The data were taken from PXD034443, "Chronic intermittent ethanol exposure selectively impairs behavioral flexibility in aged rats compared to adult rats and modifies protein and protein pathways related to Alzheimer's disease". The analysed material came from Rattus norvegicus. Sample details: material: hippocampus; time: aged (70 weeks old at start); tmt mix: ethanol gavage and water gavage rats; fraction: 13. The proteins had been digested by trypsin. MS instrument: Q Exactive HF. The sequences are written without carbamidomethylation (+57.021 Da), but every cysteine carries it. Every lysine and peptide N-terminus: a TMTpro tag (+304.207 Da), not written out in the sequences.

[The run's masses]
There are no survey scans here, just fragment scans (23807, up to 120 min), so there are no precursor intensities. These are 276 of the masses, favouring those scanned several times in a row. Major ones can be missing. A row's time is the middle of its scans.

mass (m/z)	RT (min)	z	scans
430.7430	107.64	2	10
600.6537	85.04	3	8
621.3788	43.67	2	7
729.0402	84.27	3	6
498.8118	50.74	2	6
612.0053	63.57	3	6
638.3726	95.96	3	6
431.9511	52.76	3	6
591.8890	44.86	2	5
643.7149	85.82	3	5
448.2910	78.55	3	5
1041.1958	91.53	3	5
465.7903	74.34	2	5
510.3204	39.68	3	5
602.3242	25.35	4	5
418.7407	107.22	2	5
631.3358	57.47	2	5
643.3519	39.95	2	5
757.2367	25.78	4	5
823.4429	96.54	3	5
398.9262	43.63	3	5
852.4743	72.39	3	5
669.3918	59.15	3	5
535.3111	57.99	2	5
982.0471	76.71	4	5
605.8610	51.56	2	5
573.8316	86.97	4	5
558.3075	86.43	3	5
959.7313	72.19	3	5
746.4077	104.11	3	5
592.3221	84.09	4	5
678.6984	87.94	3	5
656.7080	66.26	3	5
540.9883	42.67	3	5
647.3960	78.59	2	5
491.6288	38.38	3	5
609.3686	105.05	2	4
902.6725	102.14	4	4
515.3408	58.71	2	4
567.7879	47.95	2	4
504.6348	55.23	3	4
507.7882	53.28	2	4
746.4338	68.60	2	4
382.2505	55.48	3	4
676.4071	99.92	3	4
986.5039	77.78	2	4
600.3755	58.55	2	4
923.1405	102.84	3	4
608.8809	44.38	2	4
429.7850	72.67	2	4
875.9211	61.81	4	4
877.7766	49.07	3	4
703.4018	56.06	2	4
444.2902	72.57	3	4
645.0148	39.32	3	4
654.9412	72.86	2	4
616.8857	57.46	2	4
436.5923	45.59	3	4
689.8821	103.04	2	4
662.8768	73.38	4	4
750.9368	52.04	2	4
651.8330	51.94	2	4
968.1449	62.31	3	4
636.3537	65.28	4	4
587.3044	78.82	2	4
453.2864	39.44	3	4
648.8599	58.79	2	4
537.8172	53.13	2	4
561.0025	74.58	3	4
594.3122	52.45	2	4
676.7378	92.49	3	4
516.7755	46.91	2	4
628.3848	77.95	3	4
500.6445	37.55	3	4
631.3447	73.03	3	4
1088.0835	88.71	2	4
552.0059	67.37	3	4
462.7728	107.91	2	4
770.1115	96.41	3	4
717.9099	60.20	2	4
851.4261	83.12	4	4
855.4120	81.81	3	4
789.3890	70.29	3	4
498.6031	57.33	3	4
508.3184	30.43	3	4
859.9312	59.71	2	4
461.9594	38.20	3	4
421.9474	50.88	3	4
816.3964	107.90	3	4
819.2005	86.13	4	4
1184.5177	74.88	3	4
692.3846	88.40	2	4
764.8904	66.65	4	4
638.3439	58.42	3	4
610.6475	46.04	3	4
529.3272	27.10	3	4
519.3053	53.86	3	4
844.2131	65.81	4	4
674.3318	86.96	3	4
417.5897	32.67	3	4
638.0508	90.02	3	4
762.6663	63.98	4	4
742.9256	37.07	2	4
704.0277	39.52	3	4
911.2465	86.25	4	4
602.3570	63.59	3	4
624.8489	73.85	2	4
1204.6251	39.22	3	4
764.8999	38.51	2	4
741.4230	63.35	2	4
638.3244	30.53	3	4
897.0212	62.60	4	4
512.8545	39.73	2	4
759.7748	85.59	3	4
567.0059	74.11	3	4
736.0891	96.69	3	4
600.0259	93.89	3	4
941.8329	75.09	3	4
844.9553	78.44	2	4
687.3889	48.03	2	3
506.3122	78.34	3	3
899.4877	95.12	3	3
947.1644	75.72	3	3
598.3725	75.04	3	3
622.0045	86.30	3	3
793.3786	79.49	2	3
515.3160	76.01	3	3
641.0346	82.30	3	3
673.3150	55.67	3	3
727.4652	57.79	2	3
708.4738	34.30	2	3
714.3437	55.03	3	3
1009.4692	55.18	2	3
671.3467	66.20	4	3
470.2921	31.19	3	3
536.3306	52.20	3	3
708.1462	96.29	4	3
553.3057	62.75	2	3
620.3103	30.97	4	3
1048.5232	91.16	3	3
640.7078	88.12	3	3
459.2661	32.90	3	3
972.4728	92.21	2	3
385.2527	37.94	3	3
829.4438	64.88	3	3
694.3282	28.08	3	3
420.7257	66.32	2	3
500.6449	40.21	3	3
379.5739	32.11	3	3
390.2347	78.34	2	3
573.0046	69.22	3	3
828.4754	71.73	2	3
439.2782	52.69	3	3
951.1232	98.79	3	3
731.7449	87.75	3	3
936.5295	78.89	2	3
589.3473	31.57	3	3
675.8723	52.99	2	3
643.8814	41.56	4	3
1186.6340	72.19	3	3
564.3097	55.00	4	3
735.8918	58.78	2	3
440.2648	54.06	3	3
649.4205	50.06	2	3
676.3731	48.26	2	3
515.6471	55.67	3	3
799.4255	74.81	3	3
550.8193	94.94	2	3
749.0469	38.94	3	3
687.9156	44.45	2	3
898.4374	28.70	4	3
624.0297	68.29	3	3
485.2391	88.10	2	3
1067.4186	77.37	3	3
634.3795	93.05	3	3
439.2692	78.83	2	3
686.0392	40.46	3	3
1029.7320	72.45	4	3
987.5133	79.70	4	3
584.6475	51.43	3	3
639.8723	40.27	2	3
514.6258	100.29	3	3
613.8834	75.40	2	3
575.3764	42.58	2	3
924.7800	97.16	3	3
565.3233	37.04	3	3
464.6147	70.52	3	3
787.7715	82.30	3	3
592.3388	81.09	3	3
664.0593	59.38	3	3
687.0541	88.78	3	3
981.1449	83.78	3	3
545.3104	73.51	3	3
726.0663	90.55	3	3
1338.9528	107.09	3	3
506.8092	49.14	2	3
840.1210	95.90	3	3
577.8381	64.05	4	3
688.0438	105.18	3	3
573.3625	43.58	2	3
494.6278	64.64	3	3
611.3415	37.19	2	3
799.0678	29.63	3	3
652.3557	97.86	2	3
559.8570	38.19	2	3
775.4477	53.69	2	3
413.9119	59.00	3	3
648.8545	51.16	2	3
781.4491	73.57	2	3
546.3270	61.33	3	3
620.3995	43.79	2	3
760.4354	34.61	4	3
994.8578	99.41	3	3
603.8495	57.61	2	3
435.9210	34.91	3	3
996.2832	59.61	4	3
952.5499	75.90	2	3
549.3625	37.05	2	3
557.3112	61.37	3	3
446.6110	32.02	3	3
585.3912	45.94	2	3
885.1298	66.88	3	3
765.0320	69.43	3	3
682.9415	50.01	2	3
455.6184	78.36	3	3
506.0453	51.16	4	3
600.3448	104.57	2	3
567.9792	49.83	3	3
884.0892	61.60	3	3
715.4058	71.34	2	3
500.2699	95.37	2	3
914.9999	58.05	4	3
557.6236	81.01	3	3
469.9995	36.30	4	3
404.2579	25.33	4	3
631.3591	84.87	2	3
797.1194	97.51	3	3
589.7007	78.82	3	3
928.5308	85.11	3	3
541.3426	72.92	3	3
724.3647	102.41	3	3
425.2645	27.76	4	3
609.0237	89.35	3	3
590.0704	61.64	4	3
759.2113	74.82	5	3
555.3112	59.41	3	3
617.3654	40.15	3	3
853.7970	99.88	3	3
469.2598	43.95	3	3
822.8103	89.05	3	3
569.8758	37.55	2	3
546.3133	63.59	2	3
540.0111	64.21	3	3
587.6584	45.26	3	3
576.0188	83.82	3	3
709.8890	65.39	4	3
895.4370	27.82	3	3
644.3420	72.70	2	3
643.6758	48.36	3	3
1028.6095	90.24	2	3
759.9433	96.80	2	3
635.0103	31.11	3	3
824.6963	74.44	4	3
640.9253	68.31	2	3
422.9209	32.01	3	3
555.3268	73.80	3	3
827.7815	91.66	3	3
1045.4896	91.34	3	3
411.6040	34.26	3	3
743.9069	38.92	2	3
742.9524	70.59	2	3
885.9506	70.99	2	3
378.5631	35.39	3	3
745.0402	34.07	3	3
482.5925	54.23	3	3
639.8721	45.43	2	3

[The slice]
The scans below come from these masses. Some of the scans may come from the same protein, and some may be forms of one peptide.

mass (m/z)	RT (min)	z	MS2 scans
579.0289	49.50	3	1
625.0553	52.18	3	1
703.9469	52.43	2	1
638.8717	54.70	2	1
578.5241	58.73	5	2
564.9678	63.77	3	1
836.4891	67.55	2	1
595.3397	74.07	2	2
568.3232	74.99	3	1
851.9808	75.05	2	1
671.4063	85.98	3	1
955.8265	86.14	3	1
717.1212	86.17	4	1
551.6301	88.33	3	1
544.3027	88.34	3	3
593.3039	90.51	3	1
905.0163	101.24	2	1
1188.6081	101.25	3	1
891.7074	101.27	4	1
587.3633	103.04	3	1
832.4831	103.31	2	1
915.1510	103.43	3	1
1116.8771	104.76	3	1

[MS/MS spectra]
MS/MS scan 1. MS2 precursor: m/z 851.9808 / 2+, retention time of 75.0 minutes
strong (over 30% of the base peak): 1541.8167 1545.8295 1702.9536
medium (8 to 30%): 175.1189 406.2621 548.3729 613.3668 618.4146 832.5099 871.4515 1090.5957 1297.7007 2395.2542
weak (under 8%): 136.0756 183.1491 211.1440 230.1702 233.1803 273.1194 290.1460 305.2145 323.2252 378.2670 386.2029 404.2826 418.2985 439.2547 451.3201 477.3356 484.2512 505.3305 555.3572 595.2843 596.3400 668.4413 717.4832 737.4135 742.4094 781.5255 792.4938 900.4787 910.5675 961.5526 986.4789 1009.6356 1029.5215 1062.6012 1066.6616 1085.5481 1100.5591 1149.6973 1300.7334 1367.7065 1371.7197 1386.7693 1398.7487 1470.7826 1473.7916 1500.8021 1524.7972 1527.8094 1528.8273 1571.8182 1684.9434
Peaks accounted for: 175.1189 (y1 +R); 290.1460 (y2 +D); 613.3668 (y5 +PLL); 742.4094 (y6 +E); 871.4515 (y7 +E); 986.4789 (y8 +D); 1085.5481 (y9 +V); 1297.7007 (y11 +VL); 406.2621 (b1 +T); 505.3305 (b2 +V); 618.4146 (b3 +L); 717.4832 (b4 +V); 832.5099 (b5 +D); 961.5526 (b6 +E); 1090.5957 (b7 +E); 1300.7334 (b9 +PL); 273.1194 (y2-NH3); 386.2029 (y3-NH3); 596.3400 (y5-NH3); 378.2670 (a1); 477.3356 (a2); 1062.6012 (a7); 1702.9536 (precursor); 439.2547 (internal PLLD); 305.2145 (whole tag)
Interpretation: TVLVDEEPLLDR
Conf.: very strong
Runners-up: n/a

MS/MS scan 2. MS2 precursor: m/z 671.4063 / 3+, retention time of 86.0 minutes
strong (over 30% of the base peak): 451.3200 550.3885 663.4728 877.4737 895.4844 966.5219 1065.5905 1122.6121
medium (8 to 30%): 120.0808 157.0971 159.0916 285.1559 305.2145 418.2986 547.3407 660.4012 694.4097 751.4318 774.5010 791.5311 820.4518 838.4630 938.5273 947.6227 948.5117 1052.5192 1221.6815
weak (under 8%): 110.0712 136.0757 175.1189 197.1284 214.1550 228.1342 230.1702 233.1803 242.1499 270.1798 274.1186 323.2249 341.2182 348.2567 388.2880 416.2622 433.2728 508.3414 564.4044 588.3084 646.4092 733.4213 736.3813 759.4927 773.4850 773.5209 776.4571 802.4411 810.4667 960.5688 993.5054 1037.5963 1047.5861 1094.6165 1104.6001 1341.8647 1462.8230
Peaks accounted for: 451.3200 (y1 +K); 550.3885 (y2 +V); 663.4728 (y3 +L); 791.5311 (y4 +Q); 947.6227 (y6 +GV); 418.2986 (b1 +L); 547.3407 (b2 +E); 694.4097 (b3 +F); 751.4318 (b4 +G); 838.4630 (b5 +S); 895.4844 (b6 +G); 966.5219 (b7 +A); 1065.5905 (b8 +V); 1122.6121 (b9 +G); 1221.6815 (b10 +V); 1462.8230 (b12 +QL); 773.5209 (y4-H2O); 774.5010 (y4-NH3); 733.4213 (b4-H2O); 820.4518 (b5-H2O); 877.4737 (b6-H2O); 948.5117 (b7-H2O); 1047.5861 (b8-H2O); 1104.6001 (b9-H2O); 810.4667 (a5); 938.5273 (a7); 1037.5963 (a8); 1094.6165 (a9); 157.0971 (internal VG); 214.1550 (internal QL-CO); 228.1342 (internal VQ); 242.1499 (internal QL); 285.1559 (internal GVQ); 341.2182 (internal VQL); 120.0808 (imm(F)); 305.2145 (whole tag)
Interpretation: LEFGSGAVGVQLVK
Conf.: very strong
Runners-up: n/a
Further peaks fit a co-eluting peptide: QLNLWSTQFGDAGLR/3 at m/z 670.70, with 175.1189 (y1); 416.2622 (y4); 588.3084 (y6); 660.4012 (b3); 773.4850 (b4)

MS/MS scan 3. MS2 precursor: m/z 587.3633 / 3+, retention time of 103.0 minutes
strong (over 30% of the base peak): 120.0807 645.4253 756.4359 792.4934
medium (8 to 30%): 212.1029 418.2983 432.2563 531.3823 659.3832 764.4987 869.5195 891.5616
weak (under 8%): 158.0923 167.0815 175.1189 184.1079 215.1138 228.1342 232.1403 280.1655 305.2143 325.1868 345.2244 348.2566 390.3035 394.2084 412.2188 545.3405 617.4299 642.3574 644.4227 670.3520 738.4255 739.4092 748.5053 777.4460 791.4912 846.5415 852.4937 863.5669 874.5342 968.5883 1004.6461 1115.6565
Peaks accounted for: 175.1189 (y1 +R); 232.1403 (y2 +G); 345.2244 (y3 +L); 432.2563 (y4 +S); 545.3405 (y5 +I); 659.3832 (y6 +N); 756.4359 (y7 +P); 869.5195 (y8 +L); 968.5883 (y9 +V); 1115.6565 (y10 +F); 418.2983 (b1 +L); 531.3823 (b2 +L); 645.4253 (b3 +N); 792.4934 (b4 +F); 891.5616 (b5 +V); 1004.6461 (b6 +L); 158.0923 (y1-NH3); 215.1138 (y2-NH3); 642.3574 (y6-NH3); 738.4255 (y7-H2O); 739.4092 (y7-NH3); 852.4937 (y8-NH3); 874.5342 (b5-NH3); 390.3035 (a1); 617.4299 (a3); 764.4987 (a4); 863.5669 (a5); 184.1079 (internal PN-CO); 212.1029 (internal PN); 228.1342 (internal LN); 325.1868 (internal LPN); 412.2188 (internal PNIS); 120.0807 (imm(F)); 305.2143 (whole tag)
Interpretation: LLNFVLPNISLGR
Conf.: very strong
Runners-up: n/a

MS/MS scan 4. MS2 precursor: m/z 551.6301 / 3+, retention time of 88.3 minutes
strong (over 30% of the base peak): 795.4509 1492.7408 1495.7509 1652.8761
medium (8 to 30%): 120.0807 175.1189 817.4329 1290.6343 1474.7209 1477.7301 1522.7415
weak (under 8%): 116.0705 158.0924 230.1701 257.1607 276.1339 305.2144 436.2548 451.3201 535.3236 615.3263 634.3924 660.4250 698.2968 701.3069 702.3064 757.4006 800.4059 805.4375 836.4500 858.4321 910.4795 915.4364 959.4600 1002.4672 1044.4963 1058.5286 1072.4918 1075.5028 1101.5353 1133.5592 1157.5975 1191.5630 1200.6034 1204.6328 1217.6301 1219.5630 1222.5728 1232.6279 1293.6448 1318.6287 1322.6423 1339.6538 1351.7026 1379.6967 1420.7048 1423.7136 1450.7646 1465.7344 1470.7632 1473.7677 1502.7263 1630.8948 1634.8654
Peaks accounted for: 175.1189 (y1 +R); 795.4509 (y6); 1217.6301 (y10); 436.2548 (b1 +M); 535.3236 (b2 +V); 634.3924 (b3 +V); 858.4321 (b5 +SD[+21.9819]); 1133.5592 (b7 +FQ); 1232.6279 (b8 +V); 1379.6967 (b9 +F); 158.0924 (y1-NH3); 257.1607 (y2-NH3); 915.4364 (y7-NH3); 1002.4672 (y8-NH3); 1101.5353 (y9-NH3); 1200.6034 (y10-NH3); 1204.6328 (a8); 1351.7026 (a9); 1652.8761 (precursor); 120.0807 (imm(F)); 305.2144 (whole tag)
Interpretation: MVVSDFQVFVR with a sodium ion in place of a proton (+21.982 Da); the site is not settled
Conf.: strong
Runners-up: n/a

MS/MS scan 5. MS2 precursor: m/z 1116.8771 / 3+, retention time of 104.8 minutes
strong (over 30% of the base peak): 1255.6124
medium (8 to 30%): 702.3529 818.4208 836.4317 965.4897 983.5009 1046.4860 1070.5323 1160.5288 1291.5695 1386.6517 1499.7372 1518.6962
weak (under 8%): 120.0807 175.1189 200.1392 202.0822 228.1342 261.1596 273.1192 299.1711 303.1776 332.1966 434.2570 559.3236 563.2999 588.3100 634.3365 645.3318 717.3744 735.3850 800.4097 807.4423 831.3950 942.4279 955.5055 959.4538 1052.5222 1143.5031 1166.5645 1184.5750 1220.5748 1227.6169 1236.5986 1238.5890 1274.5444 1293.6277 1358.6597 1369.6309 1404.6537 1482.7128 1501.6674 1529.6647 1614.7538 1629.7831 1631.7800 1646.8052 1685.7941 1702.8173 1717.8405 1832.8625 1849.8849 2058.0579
Peaks accounted for: 175.1189 (y1 +R); 303.1776 (y2 +Q); 588.3100 (y5 +PST); 645.3318 (y6 +G); 702.3529 (y7 +G); 831.3950 (y8 +E); 959.4538 (y9 +Q); 1046.4860 (y10 +S); 1160.5288 (y11 +N); 1291.5695 (y12 +M); 1404.6537 (y13 +I); 1518.6962 (y14 +N); 1631.7800 (y15 +L); 1702.8173 (y16 +A); 1849.8849 (y17 +F); 434.2570 (b1 +E); 563.2999 (b2 +E); 634.3365 (b3 +A); 735.3850 (b4 +T); 836.4317 (b5 +T); 983.5009 (b6 +F); 1070.5323 (b7 +S); 1184.5750 (b8 +N); 1255.6124 (b9 +A); 1386.6517 (b10 +M); 1499.7372 (b11 +L); 1646.8052 (b12 +F); 1717.8405 (b13 +A); 2058.0579 (b16 +LNI); 942.4279 (y9-NH3); 1143.5031 (y11-NH3); 1274.5444 (y12-NH3); 1501.6674 (y14-NH3); 1614.7538 (y15-NH3); 1685.7941 (y16-NH3); 1832.8625 (y17-NH3); 717.3744 (b4-H2O); 818.4208 (b5-H2O); 965.4897 (b6-H2O); 1052.5222 (b7-H2O); 1166.5645 (b8-H2O); 1238.5890 (b9-NH3); 1369.6309 (b10-NH3); 1482.7128 (b11-NH3); 1629.7831 (b12-NH3); 955.5055 (a6); 1227.6169 (a9); 1358.6597 (a10); 200.1392 (internal LN-CO); 202.0822 (internal SN); 228.1342 (internal LN); 261.1596 (internal LF); 273.1192 (internal SNA); 299.1711 (internal ALN); 332.1966 (internal LFA); 120.0807 (imm(F))
Interpretation: EEATTFSNAMLFALNIMNSQEGGPSTQR
Conf.: very strong
Runners-up: n/a

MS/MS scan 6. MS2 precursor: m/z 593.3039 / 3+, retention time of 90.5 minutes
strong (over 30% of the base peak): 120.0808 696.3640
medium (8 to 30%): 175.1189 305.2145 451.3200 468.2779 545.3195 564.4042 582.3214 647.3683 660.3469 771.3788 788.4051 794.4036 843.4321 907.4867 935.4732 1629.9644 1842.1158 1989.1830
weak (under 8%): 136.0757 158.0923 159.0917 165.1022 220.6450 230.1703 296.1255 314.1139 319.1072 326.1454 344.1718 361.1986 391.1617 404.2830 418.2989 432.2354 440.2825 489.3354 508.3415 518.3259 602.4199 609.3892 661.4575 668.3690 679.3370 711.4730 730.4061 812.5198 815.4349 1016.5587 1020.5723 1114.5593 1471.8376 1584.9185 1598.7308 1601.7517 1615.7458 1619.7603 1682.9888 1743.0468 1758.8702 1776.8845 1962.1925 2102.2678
Peaks accounted for: 175.1189 (y1 +R); 361.1986 (y2 +W); 432.2354 (y3 +A); 545.3195 (y4 +L); 660.3469 (y5 +D); 788.4051 (y6 +Q); 935.4732 (y7 +F); 468.2779 (b1 +Y); 582.3214 (b2 +N); 696.3640 (b3 +N); 843.4321 (b4 +F); 158.0923 (y1-NH3); 344.1718 (y2-NH3); 771.3788 (y6-NH3); 679.3370 (b3-NH3); 440.2825 (a1); 668.3690 (a3); 815.4349 (a4); 391.1617 (internal FQD); 120.0808 (imm(F)); 136.0757 (imm(Y)); 159.0917 (imm(W)); 305.2145 (whole tag)
Interpretation: YNNFFQDLAWR
Conf.: very strong
Runners-up: n/a
Further peaks fit a co-eluting peptide: VNEM[+15.9949]IIGGGM[+15.9949]AFTFLK/4 at m/z 592.83, with 451.3200 (y1); 518.3259 (b2); 564.4042 (y2); 647.3683 (b3); 711.4730 (y3); 794.4036 (b4); 812.5198 (y4); 907.4867 (b5); 1020.5723 (b6)

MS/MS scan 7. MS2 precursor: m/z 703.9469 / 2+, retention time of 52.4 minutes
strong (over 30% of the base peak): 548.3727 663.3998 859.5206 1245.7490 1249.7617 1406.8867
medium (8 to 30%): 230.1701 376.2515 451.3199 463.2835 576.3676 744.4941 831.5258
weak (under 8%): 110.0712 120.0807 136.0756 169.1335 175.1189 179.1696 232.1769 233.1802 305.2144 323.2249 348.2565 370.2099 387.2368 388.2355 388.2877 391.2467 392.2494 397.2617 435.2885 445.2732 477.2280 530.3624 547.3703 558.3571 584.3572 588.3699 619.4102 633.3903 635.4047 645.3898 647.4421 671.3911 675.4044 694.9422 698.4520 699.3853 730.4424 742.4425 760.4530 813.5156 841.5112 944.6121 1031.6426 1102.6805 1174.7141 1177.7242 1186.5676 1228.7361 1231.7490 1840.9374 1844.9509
Peaks accounted for: 451.3199 (y1 +K); 548.3727 (y2 +P); 647.4421 (y3 +V); 744.4941 (y4 +P); 831.5258 (y5 +S); 944.6121 (y6 +L); 1031.6426 (y7 +S); 376.2515 (b1 +A); 463.2835 (b2 +S); 576.3676 (b3 +L); 663.3998 (b4 +S); 760.4530 (b5 +P); 859.5206 (b6 +V); 530.3624 (y2-H2O); 813.5156 (y5-H2O); 445.2732 (b2-H2O); 558.3571 (b3-H2O); 645.3898 (b4-H2O); 742.4425 (b5-H2O); 841.5112 (b6-H2O); 348.2565 (a1); 435.2885 (a2); 635.4047 (a4); 694.9422 (precursor-H2O(2+)); 1406.8867 (precursor); 305.2144 (whole tag)
Interpretation: ASLSPVPK
Conf.: very strong
Runners-up: n/a

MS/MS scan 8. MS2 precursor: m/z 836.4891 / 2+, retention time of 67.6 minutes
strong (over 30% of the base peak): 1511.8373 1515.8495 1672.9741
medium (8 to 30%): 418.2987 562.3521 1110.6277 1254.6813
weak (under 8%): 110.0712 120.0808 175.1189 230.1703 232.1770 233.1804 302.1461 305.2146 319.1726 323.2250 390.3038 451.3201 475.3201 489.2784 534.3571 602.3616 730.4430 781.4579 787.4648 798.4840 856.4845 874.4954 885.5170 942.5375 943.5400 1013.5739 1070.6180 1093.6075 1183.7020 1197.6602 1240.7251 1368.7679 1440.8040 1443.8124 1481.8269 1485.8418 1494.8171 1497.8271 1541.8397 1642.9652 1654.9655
Peaks accounted for: 175.1189 (y1 +R); 319.1726 (y3 +SG); 489.2784 (y5 +GI); 602.3616 (y6 +L); 798.4840 (y8 +PV); 885.5170 (y9 +S); 942.5375 (y10 +G); 1013.5739 (y11 +A); 1110.6277 (y12 +P); 1197.6602 (y13 +S); 1254.6813 (y14 +G); 418.2987 (b1 +L); 475.3201 (b2 +G); 562.3521 (b3 +S); 730.4430 (b5 +PA); 787.4648 (b6 +G); 874.4954 (b7 +S); 1070.6180 (b9 +PV); 1183.7020 (b10 +L); 1240.7251 (b11 +G); 302.1461 (y3-NH3); 781.4579 (y8-NH3); 1093.6075 (y12-NH3); 856.4845 (b7-H2O); 390.3038 (a1); 534.3571 (a3); 305.2146 (whole tag)
Interpretation: LGSPAGSPVLGISGR
Conf.: very strong
Runners-up: n/a

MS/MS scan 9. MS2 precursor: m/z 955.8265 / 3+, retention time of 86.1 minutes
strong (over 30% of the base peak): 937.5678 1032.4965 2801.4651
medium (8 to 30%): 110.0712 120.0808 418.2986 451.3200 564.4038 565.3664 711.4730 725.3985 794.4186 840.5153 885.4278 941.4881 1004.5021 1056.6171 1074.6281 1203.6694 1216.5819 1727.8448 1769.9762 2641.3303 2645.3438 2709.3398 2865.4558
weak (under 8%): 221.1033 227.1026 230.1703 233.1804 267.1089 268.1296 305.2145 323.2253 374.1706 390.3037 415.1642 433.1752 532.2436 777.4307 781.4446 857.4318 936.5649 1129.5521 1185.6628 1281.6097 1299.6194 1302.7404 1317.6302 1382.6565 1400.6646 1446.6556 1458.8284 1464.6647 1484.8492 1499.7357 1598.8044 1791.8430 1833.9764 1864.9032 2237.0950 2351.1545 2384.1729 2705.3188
Peaks accounted for: 451.3200 (y1 +K); 564.4038 (y2 +L); 711.4730 (y3 +F); 840.5153 (y4 +E); 937.5678 (y5 +P); 1074.6281 (y6 +H); 1203.6694 (y7 +E); 1302.7404 (y8 +V); 1833.9764 (y13); 418.2986 (b1 +L); 565.3664 (b2 +F); 725.3985 (b3 +C); 885.4278 (b4 +C); 1032.4965 (b5 +F); 1129.5521 (b6 +P); 1216.5819 (b7 +S); 1317.6302 (b8 +T); 1464.6647 (b9 +M[+15.9949]); 1791.8430 (b12 +VVE); 1056.6171 (y6-H2O); 1185.6628 (y7-H2O); 1484.8492 (y10-CH4SO); 1769.9762 (y13-CH4SO); 2237.0950 (y16-CH4SO); 2384.1729 (y17-CH4SO); 1299.6194 (b8-H2O); 1400.6646 (b9-CH4SO); 1446.6556 (b9-H2O); 1499.7357 (b10-CH4SO); 1598.8044 (b11-CH4SO); 1727.8448 (b12-CH4SO); 1864.9032 (b13-CH4SO); 2351.1545 (b17-CH4SO); 390.3037 (a1); 857.4318 (a4); 1004.5021 (a5); 2865.4558 (precursor); 227.1026 (internal PE); 267.1089 (internal EH); 374.1706 (internal PEF); 433.1752 (internal PSTM[+15.9949]); 532.2436 (internal PSTM[+15.9949]V); 110.0712 (imm(H)); 120.0808 (imm(F)); 305.2145 (whole tag)
Interpretation: LFCCFPSTM[+15.9949]VVEHPEFLK
Conf.: very strong
Runners-up: n/a

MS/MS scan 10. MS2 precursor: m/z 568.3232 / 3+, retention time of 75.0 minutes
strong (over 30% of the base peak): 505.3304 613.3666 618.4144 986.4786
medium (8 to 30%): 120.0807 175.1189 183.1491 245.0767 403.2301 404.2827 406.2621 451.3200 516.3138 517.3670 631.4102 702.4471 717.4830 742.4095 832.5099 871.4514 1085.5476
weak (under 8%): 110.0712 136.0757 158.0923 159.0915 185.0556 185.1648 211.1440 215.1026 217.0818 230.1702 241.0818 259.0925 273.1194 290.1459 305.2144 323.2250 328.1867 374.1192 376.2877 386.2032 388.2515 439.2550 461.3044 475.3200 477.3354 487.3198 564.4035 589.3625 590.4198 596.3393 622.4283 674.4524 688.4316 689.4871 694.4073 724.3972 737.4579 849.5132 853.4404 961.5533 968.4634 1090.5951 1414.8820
Same neutral mass as scan 1, at another charge and at about the same time. The peaks in common include that scan's b7, y1, y2, y5, y6, y7, y8 and y9.
Peaks accounted for: 175.1189 (y1 +R); 290.1459 (y2 +D); 403.2301 (y3 +L); 516.3138 (y4 +L); 613.3666 (y5 +P); 742.4095 (y6 +E); 871.4514 (y7 +E); 986.4786 (y8 +D); 1085.5476 (y9 +V); 406.2621 (b1 +T); 505.3304 (b2 +V); 618.4144 (b3 +L); 717.4830 (b4 +V); 832.5099 (b5 +D); 961.5533 (b6 +E); 1090.5951 (b7 +E); 158.0923 (y1-NH3); 273.1194 (y2-NH3); 386.2032 (y3-NH3); 596.3393 (y5-NH3); 724.3972 (y6-H2O); 853.4404 (y7-H2O); 968.4634 (y8-H2O); 487.3198 (b2-H2O); 477.3354 (a2); 590.4198 (a3); 689.4871 (a4); 183.1491 (internal PL-CO); 211.1440 (internal PL); 215.1026 (internal VD); 217.0818 (internal DE-CO); 241.0818 (internal EE-H2O); 245.0767 (internal DE); 259.0925 (internal EE); 328.1867 (internal LVD); 374.1192 (internal DEE); 439.2550 (internal PLLD); 305.2144 (whole tag)
Interpretation: TVLVDEEPLLDR
Conf.: very strong
Runners-up: n/a

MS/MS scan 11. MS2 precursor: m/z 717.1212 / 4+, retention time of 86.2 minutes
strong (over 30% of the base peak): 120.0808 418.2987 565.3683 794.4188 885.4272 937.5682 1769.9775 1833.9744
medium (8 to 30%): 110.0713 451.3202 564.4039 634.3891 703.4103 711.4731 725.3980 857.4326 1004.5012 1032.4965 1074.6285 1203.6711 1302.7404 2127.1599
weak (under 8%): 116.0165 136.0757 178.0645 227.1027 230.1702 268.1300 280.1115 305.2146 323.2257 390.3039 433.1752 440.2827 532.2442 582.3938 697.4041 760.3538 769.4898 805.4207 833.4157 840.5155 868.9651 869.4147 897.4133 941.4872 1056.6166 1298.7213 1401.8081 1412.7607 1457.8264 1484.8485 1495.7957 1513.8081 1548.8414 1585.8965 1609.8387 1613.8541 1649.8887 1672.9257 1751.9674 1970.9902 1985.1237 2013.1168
Same neutral mass as scan 9, at another charge and at about the same time. Recurring here: scan 9's y2, y3, y4, y5, y6, y7, y8 and y13.
Peaks accounted for: 451.3202 (y1 +K); 564.4039 (y2 +L); 711.4731 (y3 +F); 840.5155 (y4 +E); 937.5682 (y5 +P); 1074.6285 (y6 +H); 1203.6711 (y7 +E); 1302.7404 (y8 +V); 1401.8081 (y9 +V); 1548.8414 (y10 +M[+15.9949]); 1649.8887 (y11 +T); 868.9651 (y12(2+) +S); 1833.9744 (y13 +P); 418.2987 (b1 +L); 565.3683 (b2 +F); 725.3980 (b3 +C); 885.4272 (b4 +C); 1032.4965 (b5 +F); 1056.6166 (y6-H2O); 1484.8485 (y10-CH4SO); 1585.8965 (y11-CH4SO); 1672.9257 (y12-CH4SO); 1769.9775 (y13-CH4SO); 390.3039 (a1); 697.4041 (a3); 857.4326 (a4); 1004.5012 (a5); 227.1027 (internal PE); 433.1752 (internal PSTM[+15.9949]); 532.2442 (internal PSTM[+15.9949]V); 110.0713 (imm(H)); 120.0808 (imm(F)); 305.2146 (whole tag)
Interpretation: LFCCFPSTM[+15.9949]VVEHPEFLK
Conf.: very strong
Runners-up: n/a

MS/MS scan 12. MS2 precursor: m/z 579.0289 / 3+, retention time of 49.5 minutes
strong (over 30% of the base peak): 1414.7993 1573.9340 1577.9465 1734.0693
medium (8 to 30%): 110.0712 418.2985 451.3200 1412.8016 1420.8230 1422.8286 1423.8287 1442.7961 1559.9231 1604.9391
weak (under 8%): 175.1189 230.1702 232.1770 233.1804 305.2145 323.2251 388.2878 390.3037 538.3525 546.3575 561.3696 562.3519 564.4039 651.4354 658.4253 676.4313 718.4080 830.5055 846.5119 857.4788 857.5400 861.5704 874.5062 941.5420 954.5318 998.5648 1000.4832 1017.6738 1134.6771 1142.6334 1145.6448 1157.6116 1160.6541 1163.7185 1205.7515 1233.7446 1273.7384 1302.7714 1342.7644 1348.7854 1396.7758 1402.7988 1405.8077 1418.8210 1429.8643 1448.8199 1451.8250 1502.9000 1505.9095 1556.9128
Peaks accounted for: 451.3200 (y1 +K); 538.3525 (y2 +S); 651.4354 (y3 +L); 861.5704 (y5 +PL); 1017.6738 (y6 +R); 418.2985 (b1 +I); 546.3575 (b2 +Q); 718.4080 (b4 +GD); 874.5062 (b5 +R); 857.4788 (b5-NH3); 954.5318 (b6-NH3); 390.3037 (a1); 846.5119 (a5); 305.2145 (whole tag)
Interpretation: IQGDRPLLSK
Conf.: strong
Runners-up: n/a

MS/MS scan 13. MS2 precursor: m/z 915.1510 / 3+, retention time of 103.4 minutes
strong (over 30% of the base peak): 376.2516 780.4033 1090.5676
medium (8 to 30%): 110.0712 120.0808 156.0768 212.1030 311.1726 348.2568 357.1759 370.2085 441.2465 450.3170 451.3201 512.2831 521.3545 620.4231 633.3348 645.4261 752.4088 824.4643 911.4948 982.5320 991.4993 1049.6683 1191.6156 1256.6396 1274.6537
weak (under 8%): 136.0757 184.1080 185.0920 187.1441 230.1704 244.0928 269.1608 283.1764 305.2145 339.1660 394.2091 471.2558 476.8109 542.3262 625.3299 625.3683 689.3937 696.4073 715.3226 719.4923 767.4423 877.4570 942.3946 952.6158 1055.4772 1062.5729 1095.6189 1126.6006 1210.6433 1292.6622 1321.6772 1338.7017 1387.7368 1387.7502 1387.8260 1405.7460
Peaks accounted for: 156.0768 (y1 +H); 269.1608 (y2 +I); 370.2085 (y3 +T); 441.2465 (y4 +A); 512.2831 (y5 +A); 625.3683 (y6 +L); 696.4073 (y7 +A); 767.4423 (y8 +A); 824.4643 (y9 +G); 911.4948 (y10 +S); 982.5320 (y11 +A); 1095.6189 (y12 +L); 1210.6433 (y13 +D); 1338.7017 (y14 +Q); 376.2516 (b1 +A); 633.3348 (b3 +PC); 780.4033 (b4 +F); 877.4570 (b5 +P); 991.4993 (b6 +N); 1090.5676 (b7 +V); 1191.6156 (b8 +T); 1292.6622 (b9 +T); 1405.7460 (b10 +L); 1321.6772 (y14-NH3); 1274.6537 (b9-H2O); 1387.7368 (b10-H2O); 348.2568 (a1); 752.4088 (a4); 1062.5729 (a7); 184.1080 (internal PN-CO); 212.1030 (internal PN); 244.0928 (internal QD); 311.1726 (internal PNV); 357.1759 (internal LQD); 715.3226 (internal PCFPNV); 110.0712 (imm(H)); 120.0808 (imm(F)); 305.2145 (whole tag)
Interpretation: APCFPNVTTLQDLASGAALAATIH
Conf.: very strong
Runners-up: n/a

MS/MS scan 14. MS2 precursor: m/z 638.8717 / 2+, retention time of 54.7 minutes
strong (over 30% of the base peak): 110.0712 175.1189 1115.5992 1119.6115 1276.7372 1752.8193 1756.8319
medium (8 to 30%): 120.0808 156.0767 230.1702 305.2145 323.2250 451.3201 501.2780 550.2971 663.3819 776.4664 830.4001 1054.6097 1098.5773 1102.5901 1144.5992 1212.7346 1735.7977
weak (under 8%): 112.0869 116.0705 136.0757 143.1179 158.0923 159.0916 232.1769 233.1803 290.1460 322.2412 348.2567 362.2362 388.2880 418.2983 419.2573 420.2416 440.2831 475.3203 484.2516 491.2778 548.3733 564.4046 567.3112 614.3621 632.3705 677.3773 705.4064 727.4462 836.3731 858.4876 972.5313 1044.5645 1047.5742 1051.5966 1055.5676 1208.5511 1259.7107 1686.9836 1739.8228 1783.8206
Peaks accounted for: 175.1189 (y1 +R); 501.2780 (y5); 614.3621 (y6 +I); 727.4462 (y7 +L); 858.4876 (y8 +M); 419.2573 (b1 +N); 550.2971 (b2 +M); 663.3819 (b3 +L); 776.4664 (b4 +I); 158.0923 (y1-NH3); 484.2516 (y5-NH3); 1276.7372 (precursor); 112.0869 (imm(R-NH3)); 305.2145 (whole tag)
Interpretation: NMLIPSAAR
Conf.: moderate
Runners-up: n/a

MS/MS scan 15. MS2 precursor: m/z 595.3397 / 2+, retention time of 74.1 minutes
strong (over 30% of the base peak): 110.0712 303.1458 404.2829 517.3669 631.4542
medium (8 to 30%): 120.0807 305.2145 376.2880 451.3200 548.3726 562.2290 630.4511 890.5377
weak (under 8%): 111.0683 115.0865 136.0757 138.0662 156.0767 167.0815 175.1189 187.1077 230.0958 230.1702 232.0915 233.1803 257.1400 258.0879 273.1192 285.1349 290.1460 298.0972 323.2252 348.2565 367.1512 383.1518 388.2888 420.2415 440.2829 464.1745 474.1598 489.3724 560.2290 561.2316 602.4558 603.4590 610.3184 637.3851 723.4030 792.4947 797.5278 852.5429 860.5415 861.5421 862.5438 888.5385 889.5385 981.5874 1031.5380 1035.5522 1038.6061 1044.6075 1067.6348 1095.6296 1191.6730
Peaks accounted for: no assignments
Interpretation: no reliable match

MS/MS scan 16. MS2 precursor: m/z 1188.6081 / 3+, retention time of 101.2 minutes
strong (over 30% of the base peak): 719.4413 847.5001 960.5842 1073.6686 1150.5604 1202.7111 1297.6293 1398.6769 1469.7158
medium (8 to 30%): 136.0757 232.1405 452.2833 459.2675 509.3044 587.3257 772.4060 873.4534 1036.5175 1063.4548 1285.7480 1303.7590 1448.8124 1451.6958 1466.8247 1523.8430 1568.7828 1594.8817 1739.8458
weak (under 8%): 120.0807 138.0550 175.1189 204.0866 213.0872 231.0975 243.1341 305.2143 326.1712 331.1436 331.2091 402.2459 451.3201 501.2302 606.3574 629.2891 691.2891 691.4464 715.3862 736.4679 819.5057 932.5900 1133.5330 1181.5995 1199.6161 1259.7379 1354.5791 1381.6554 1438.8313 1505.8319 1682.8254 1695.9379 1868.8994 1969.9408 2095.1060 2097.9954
Peaks accounted for: 175.1189 (y1 +R); 232.1405 (y2 +G); 331.2091 (y3 +V); 402.2459 (y4 +A); 459.2675 (y5 +G); 587.3257 (y6 +Q); 715.3862 (y7 +Q); 772.4060 (y8 +G); 873.4534 (y9 +T); 1036.5175 (y10 +Y); 1150.5604 (y11 +N); 1297.6293 (y12 +F); 1398.6769 (y13 +T); 1469.7158 (y14 +A); 1568.7828 (y15 +V); 1682.8254 (y16 +N); 1739.8458 (y17 +G); 1868.8994 (y18 +E); 1969.9408 (y19 +T); 2097.9954 (y21 +GA); 452.2833 (b1 +F); 509.3044 (b2 +G); 606.3574 (b3 +P); 719.4413 (b4 +L); 847.5001 (b5 +Q); 960.5842 (b6 +I); 1073.6686 (b7 +L); 1202.7111 (b8 +E); 1303.7590 (b9 +T); 1466.8247 (b10 +Y); 1523.8430 (b11 +G); 1594.8817 (b12 +A); 1695.9379 (b13 +T); 2095.1060 (b17); 1133.5330 (y11-NH3); 1381.6554 (y13-NH3); 1451.6958 (y14-H2O); 1285.7480 (b9-H2O); 1448.8124 (b10-H2O); 1505.8319 (b11-H2O); 691.4464 (a4); 819.5057 (a5); 932.5900 (a6); 1438.8313 (a10); 213.0872 (internal ET-H2O); 231.0975 (internal ET); 243.1341 (internal LE); 120.0807 (imm(F)); 136.0757 (imm(Y)); 305.2143 (whole tag)
Interpretation: FGPLQILETYGATEGNVATFNYTGQQGAVGR
Conf.: very strong
Runners-up: n/a

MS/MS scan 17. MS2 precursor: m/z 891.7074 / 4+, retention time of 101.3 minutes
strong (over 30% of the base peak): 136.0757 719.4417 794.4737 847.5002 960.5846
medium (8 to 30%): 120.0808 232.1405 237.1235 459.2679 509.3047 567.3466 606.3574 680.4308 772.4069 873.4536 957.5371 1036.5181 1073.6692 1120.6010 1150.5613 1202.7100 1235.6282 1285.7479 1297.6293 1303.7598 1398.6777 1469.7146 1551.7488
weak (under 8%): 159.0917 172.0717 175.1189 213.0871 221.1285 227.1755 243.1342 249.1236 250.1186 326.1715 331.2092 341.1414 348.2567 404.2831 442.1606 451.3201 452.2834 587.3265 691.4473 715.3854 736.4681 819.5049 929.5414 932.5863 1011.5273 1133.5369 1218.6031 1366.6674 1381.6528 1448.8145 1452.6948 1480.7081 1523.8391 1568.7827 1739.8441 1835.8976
The same neutral mass as scan 16, in a different charge state and at about the same time. Shared peaks include that scan's y9, y10, y11, y12, y13, y14, y15 and y17.
Peaks accounted for: 175.1189 (y1 +R); 232.1405 (y2 +G); 331.2092 (y3 +V); 459.2679 (y5 +GA); 587.3265 (y6 +Q); 715.3854 (y7 +Q); 772.4069 (y8 +G); 873.4536 (y9 +T); 1036.5181 (y10 +Y); 1150.5613 (y11 +N); 1297.6293 (y12 +F); 1398.6777 (y13 +T); 1469.7146 (y14 +A); 1568.7827 (y15 +V); 1739.8441 (y17 +GN); 452.2834 (b1 +F); 509.3047 (b2 +G); 606.3574 (b3 +P); 719.4417 (b4 +L); 847.5002 (b5 +Q); 960.5846 (b6 +I); 1073.6692 (b7 +L); 1202.7100 (b8 +E); 1303.7598 (b9 +T); 1523.8391 (b11 +YG); 1133.5369 (y11-NH3); 1381.6528 (y13-NH3); 1452.6948 (y14-NH3); 1551.7488 (y15-NH3); 1285.7479 (b9-H2O); 1448.8145 (b10-H2O); 691.4473 (a4); 819.5049 (a5); 932.5863 (a6); 172.0717 (internal GN); 221.1285 (internal TF-CO); 227.1755 (internal IL); 243.1342 (internal LE); 249.1236 (internal TF); 120.0808 (imm(F)); 136.0757 (imm(Y))
Interpretation: FGPLQILETYGATEGNVATFNYTGQQGAVGR
Conf.: very strong
Runners-up: n/a

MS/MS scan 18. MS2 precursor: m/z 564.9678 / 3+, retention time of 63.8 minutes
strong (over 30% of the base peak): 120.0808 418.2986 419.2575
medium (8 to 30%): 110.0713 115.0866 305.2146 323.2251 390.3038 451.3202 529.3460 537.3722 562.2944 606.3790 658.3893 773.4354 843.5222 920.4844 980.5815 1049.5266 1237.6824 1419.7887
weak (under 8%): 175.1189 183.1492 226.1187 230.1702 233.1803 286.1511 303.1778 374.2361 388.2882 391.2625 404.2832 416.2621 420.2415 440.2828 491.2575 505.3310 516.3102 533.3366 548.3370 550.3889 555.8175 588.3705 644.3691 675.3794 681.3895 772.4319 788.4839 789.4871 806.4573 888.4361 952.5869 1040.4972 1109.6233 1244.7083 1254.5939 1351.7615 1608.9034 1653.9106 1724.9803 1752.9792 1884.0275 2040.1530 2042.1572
Peaks accounted for: 175.1189 (y1 +R); 303.1778 (y2 +Q); 416.2621 (y3 +I); 529.3460 (y4 +L); 658.3893 (y5 +E); 920.4844 (y7 +DF); 1049.5266 (y8 +E); 419.2575 (b1 +N); 516.3102 (b2 +P); 644.3691 (b3 +Q); 888.4361 (b5 +ED); 286.1511 (y2-NH3); 391.2625 (a1); 120.0808 (imm(F)); 305.2146 (whole tag)
Interpretation: NPQEDFELIQR
Conf.: very strong
Runners-up: n/a

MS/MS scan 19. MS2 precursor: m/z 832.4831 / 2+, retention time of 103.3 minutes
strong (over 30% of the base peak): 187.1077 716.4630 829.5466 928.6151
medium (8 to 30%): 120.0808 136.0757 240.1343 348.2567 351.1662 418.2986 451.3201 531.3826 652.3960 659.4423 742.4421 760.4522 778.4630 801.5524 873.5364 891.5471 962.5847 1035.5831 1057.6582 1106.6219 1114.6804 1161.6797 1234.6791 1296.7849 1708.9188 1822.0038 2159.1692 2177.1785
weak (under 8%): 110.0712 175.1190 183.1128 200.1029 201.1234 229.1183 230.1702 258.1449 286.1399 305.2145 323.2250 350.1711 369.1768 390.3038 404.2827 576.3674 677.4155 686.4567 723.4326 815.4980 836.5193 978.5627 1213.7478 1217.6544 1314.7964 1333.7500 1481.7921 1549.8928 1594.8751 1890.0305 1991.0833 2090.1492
Peaks accounted for: 187.1077 (y2 +PA); 350.1711 (y3 +Y); 418.2986 (b1 +I); 531.3826 (b2 +L); 659.4423 (b3 +Q); 716.4630 (b4 +G); 829.5466 (b5 +L); 928.6151 (b6 +V); 1057.6582 (b7 +E); 1114.6804 (b8 +G); 1213.7478 (b9 +V); 1314.7964 (b10 +T); 1296.7849 (b10-H2O); 390.3038 (a1); 801.5524 (a5); 183.1128 (internal VT-H2O); 201.1234 (internal VT); 229.1183 (internal VE); 240.1343 (internal GVT-H2O); 258.1449 (internal GVT); 286.1399 (internal VEG); 136.0757 (imm(Y)); 305.2145 (whole tag)
Interpretation: ILQGLVEGVTYPA
Conf.: very strong
Runners-up: n/a

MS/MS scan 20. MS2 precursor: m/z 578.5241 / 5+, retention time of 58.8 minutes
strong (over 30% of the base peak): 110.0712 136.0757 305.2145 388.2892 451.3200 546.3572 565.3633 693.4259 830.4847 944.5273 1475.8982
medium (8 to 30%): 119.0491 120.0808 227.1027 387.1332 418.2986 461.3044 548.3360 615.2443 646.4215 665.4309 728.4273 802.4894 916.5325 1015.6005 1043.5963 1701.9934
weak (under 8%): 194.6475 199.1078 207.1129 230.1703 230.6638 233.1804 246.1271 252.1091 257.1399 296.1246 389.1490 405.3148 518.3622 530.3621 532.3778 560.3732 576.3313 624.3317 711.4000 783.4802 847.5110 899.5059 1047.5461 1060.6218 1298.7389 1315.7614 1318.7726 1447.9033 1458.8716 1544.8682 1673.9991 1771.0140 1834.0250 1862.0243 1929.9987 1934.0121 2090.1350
Peaks accounted for: 451.3200 (y1 +K); 565.3633 (y2 +N); 728.4273 (y3 +Y); 418.2986 (b1 +L); 546.3572 (b2 +Q); 693.4259 (b3 +F); 830.4847 (b4 +H); 944.5273 (b5 +N); 1043.5963 (b6 +V); 1475.8982 (b7 +K); 1701.9934 (b9 +PE); 1862.0243 (b10 +C); 2090.1350 (b12 +LD); 548.3360 (y2-NH3); 711.4000 (y3-NH3); 1458.8716 (b7-NH3); 518.3622 (a2); 665.4309 (a3); 802.4894 (a4); 916.5325 (a5); 1015.6005 (a6); 1447.9033 (a7); 1673.9991 (a9); 1834.0250 (a10); 199.1078 (internal PE-CO); 227.1027 (internal PE); 252.1091 (internal HN); 387.1332 (internal PEC); 389.1490 (internal CLD); 530.3621 (internal KP); 532.3778 (internal VK); 615.2443 (internal PECLD); 646.4215 (internal NVK); 783.4802 (internal HNVK); 110.0712 (imm(H)); 120.0808 (imm(F)); 136.0757 (imm(Y)); 305.2145 (whole tag)
Interpretation: LQFHNVKPECLDAYNK
Conf.: very strong
Runners-up: n/a

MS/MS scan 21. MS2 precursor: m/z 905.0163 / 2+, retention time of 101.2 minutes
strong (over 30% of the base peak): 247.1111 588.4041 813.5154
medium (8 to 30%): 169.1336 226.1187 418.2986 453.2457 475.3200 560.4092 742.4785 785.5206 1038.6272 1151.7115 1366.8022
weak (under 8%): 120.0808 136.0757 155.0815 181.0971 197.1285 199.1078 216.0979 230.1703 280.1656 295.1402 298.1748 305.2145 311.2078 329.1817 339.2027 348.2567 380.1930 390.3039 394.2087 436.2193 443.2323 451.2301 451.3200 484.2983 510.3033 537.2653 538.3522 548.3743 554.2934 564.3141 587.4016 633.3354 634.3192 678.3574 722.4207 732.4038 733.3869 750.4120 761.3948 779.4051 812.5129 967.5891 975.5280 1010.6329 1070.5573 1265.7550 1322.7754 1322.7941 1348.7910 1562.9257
Peaks accounted for: 247.1111 (y2 +PM); 443.2323 (y4 +PV); 418.2986 (b1 +L); 475.3200 (b2 +G); 588.4041 (b3 +L); 742.4785 (b5 +PG); 813.5154 (b6 +A); 967.5891 (b8 +PG); 1038.6272 (b9 +A); 1151.7115 (b10 +L); 1265.7550 (b11 +N); 1366.8022 (b12 +T); 1562.9257 (b14 +PV); 1348.7910 (b12-H2O); 390.3039 (a1); 560.4092 (a3); 785.5206 (a6); 1010.6329 (a9); 155.0815 (internal PG); 169.1336 (internal PV-CO); 181.0971 (internal TP-H2O); 197.1285 (internal PV); 199.1078 (internal TP); 216.0979 (internal NT); 226.1187 (internal PGA); 280.1656 (internal TPV-H2O); 298.1748 (internal TPV); 329.1817 (internal LNT); 339.2027 (internal LPGA); 380.1930 (internal PGAPG); 451.2301 (internal PGAPGA); 453.2457 (internal PGALN); 554.2934 (internal PGALNT); 305.2145 (whole tag)
Interpretation: LGLPGAPGALNTPVPM
Conf.: very strong
Runners-up: n/a

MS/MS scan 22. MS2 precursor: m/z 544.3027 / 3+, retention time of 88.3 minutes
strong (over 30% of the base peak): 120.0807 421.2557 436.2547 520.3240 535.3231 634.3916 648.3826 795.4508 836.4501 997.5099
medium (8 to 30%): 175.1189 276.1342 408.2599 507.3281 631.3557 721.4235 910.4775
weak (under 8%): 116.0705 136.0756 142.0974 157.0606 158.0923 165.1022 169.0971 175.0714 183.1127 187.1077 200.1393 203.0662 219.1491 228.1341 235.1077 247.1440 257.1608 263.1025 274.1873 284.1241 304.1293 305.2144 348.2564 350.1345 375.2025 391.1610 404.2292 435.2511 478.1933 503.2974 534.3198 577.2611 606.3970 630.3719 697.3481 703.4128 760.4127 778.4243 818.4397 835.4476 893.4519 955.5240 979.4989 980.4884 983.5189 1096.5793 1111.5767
Compared with scan 4, this peptide measures about 21.98 Da lighter. Recurring here: scan 4's b1, b2, b3, y1 and y6. Moved by the same mass: that scan's b5 to 836.4501, b7 to 1111.5767.
Peaks accounted for: 175.1189 (y1 +R); 274.1873 (y2 +V); 421.2557 (y3 +F); 520.3240 (y4 +V); 648.3826 (y5 +Q); 795.4508 (y6 +F); 910.4775 (y7 +D); 997.5099 (y8 +S); 1096.5793 (y9 +V); 436.2547 (b1 +M); 535.3231 (b2 +V); 634.3916 (b3 +V); 721.4235 (b4 +S); 836.4501 (b5 +D); 983.5189 (b6 +F); 1111.5767 (b7 +Q); 158.0923 (y1-NH3); 257.1608 (y2-NH3); 404.2292 (y3-NH3); 503.2974 (y4-NH3); 631.3557 (y5-NH3); 778.4243 (y6-NH3); 893.4519 (y7-NH3); 979.4989 (y8-H2O); 980.4884 (y8-NH3); 703.4128 (b4-H2O); 818.4397 (b5-H2O); 408.2599 (a1); 507.3281 (a2); 606.3970 (a3); 955.5240 (a6); 169.0971 (internal VS-H2O); 175.0714 (internal SD-CO); 187.1077 (internal VS); 200.1393 (internal QV-CO); 203.0662 (internal SD); 219.1491 (internal VF-CO); 228.1341 (internal QV); 235.1077 (internal DF-CO); 247.1440 (internal VF); 263.1025 (internal DF); 276.1342 (internal FQ); 350.1345 (internal SDF); 375.2025 (internal FQV); 391.1610 (internal DFQ); 478.1933 (internal SDFQ); 120.0807 (imm(F)); 305.2144 (whole tag)
Interpretation: MVVSDFQVFVR
Conf.: very strong
Runners-up: n/a

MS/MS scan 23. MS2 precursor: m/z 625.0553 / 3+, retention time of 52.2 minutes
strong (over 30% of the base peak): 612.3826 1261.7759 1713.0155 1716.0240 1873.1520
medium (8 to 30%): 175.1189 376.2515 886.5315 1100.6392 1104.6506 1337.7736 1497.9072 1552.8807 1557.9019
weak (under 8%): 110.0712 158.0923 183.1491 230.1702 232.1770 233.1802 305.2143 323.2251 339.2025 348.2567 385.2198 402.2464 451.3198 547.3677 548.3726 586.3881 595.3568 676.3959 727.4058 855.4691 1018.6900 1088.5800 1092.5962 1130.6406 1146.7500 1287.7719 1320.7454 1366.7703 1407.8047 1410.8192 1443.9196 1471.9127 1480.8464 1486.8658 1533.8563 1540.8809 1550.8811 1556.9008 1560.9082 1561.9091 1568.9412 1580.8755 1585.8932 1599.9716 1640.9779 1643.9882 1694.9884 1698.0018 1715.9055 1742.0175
Peaks accounted for: 175.1189 (y1 +R); 402.2464 (y3 +QV); 612.3826 (y5 +PL); 727.4058 (y6 +D); 855.4691 (y7 +Q); 1287.7719 (y8 +K); 1497.9072 (y10 +PL); 376.2515 (b1 +A); 586.3881 (b3 +PL); 1018.6900 (b4 +K); 1146.7500 (b5 +Q); 1261.7759 (b6 +D); 1471.9127 (b8 +PL); 1599.9716 (b9 +Q); 158.0923 (y1-NH3); 385.2198 (y3-NH3); 595.3568 (y5-NH3); 348.2567 (a1); 1443.9196 (a8); 1873.1520 (precursor); 339.2025 (internal PLQ); 676.3959 (internal KQD); 886.5315 (internal PLKQD); 305.2143 (whole tag)
Interpretation: APLKQDPLQVR
Conf.: very strong
Runners-up: n/a

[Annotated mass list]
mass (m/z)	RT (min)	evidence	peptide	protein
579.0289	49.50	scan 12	IQGDRPLLSK	Carns1
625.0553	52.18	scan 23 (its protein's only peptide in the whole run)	APLKQDPLQVR	Slc30a9 (rests on one peptide)
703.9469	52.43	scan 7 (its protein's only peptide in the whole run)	ASLSPVPK	Grip1 (rests on one peptide)
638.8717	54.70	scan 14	NMLIPSAAR (uncertain)	Slc17a7 (or a close relative), if the peptide is right
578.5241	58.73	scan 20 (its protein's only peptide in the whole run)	LQFHNVKPECLDAYNK	Nipsnap2 (rests on one peptide)
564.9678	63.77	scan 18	NPQEDFELIQR	Map4k3
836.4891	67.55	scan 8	LGSPAGSPVLGISGR	Dgkq
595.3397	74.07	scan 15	unassigned	-
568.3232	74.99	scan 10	TVLVDEEPLLDR	Dgkq
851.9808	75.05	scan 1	TVLVDEEPLLDR	Dgkq
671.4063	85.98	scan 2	LEFGSGAVGVQLVK	Carns1
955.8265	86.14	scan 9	LFCCFPSTM[+15.9949]VVEHPEFLK	a variant or close relative of Gsn
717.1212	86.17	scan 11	LFCCFPSTM[+15.9949]VVEHPEFLK	a variant or close relative of Gsn
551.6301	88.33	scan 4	MVVSDFQVFVR with a sodium ion in place of a proton (+21.982 Da) (unlocalised)	Mgll
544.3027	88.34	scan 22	MVVSDFQVFVR	Mgll
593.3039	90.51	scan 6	YNNFFQDLAWR	Pacs2
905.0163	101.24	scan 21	LGLPGAPGALNTPVPM	Pacs2
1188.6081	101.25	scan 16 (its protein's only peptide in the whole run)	FGPLQILETYGATEGNVATFNYTGQQGAVGR	Slc27a3 (rests on one peptide)
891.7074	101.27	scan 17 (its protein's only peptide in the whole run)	FGPLQILETYGATEGNVATFNYTGQQGAVGR	Slc27a3 (rests on one peptide)
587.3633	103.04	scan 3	LLNFVLPNISLGR	Mgll
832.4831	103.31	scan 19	ILQGLVEGVTYPA	Slc17a7 (or a close relative)
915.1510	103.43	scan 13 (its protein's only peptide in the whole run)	APCFPNVTTLQDLASGAALAATIH	Camsap3 (rests on one peptide)
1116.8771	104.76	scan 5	EEATTFSNAMLFALNIMNSQEGGPSTQR	Evl

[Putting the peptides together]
- Scans 1, 8 and 10: 2 peptides of Diacylglycerol kinase theta (Dgkq, D3ZEY4). These scans cover residues 20-34 and 454-465 of its 937 residues.
- Scans 2 and 12: 2 peptides of Carnosine synthase 1 (Carns1, A0ABK0L9C0). These scans cover residues 363-372 and 677-690 of its 951 residues.
- Scans 3, 4 and 22: 2 peptides of Monoglyceride lipase (Mgll, Q8R431). These scans cover residues 88-98 and 166-178 of its 303 residues.
- Scans 6 and 21: 2 peptides of Phosphofurin acidic cluster sorting protein 2 (Pacs2, D3ZJG4). These scans cover residues 7-22 and 605-615 of its 902 residues.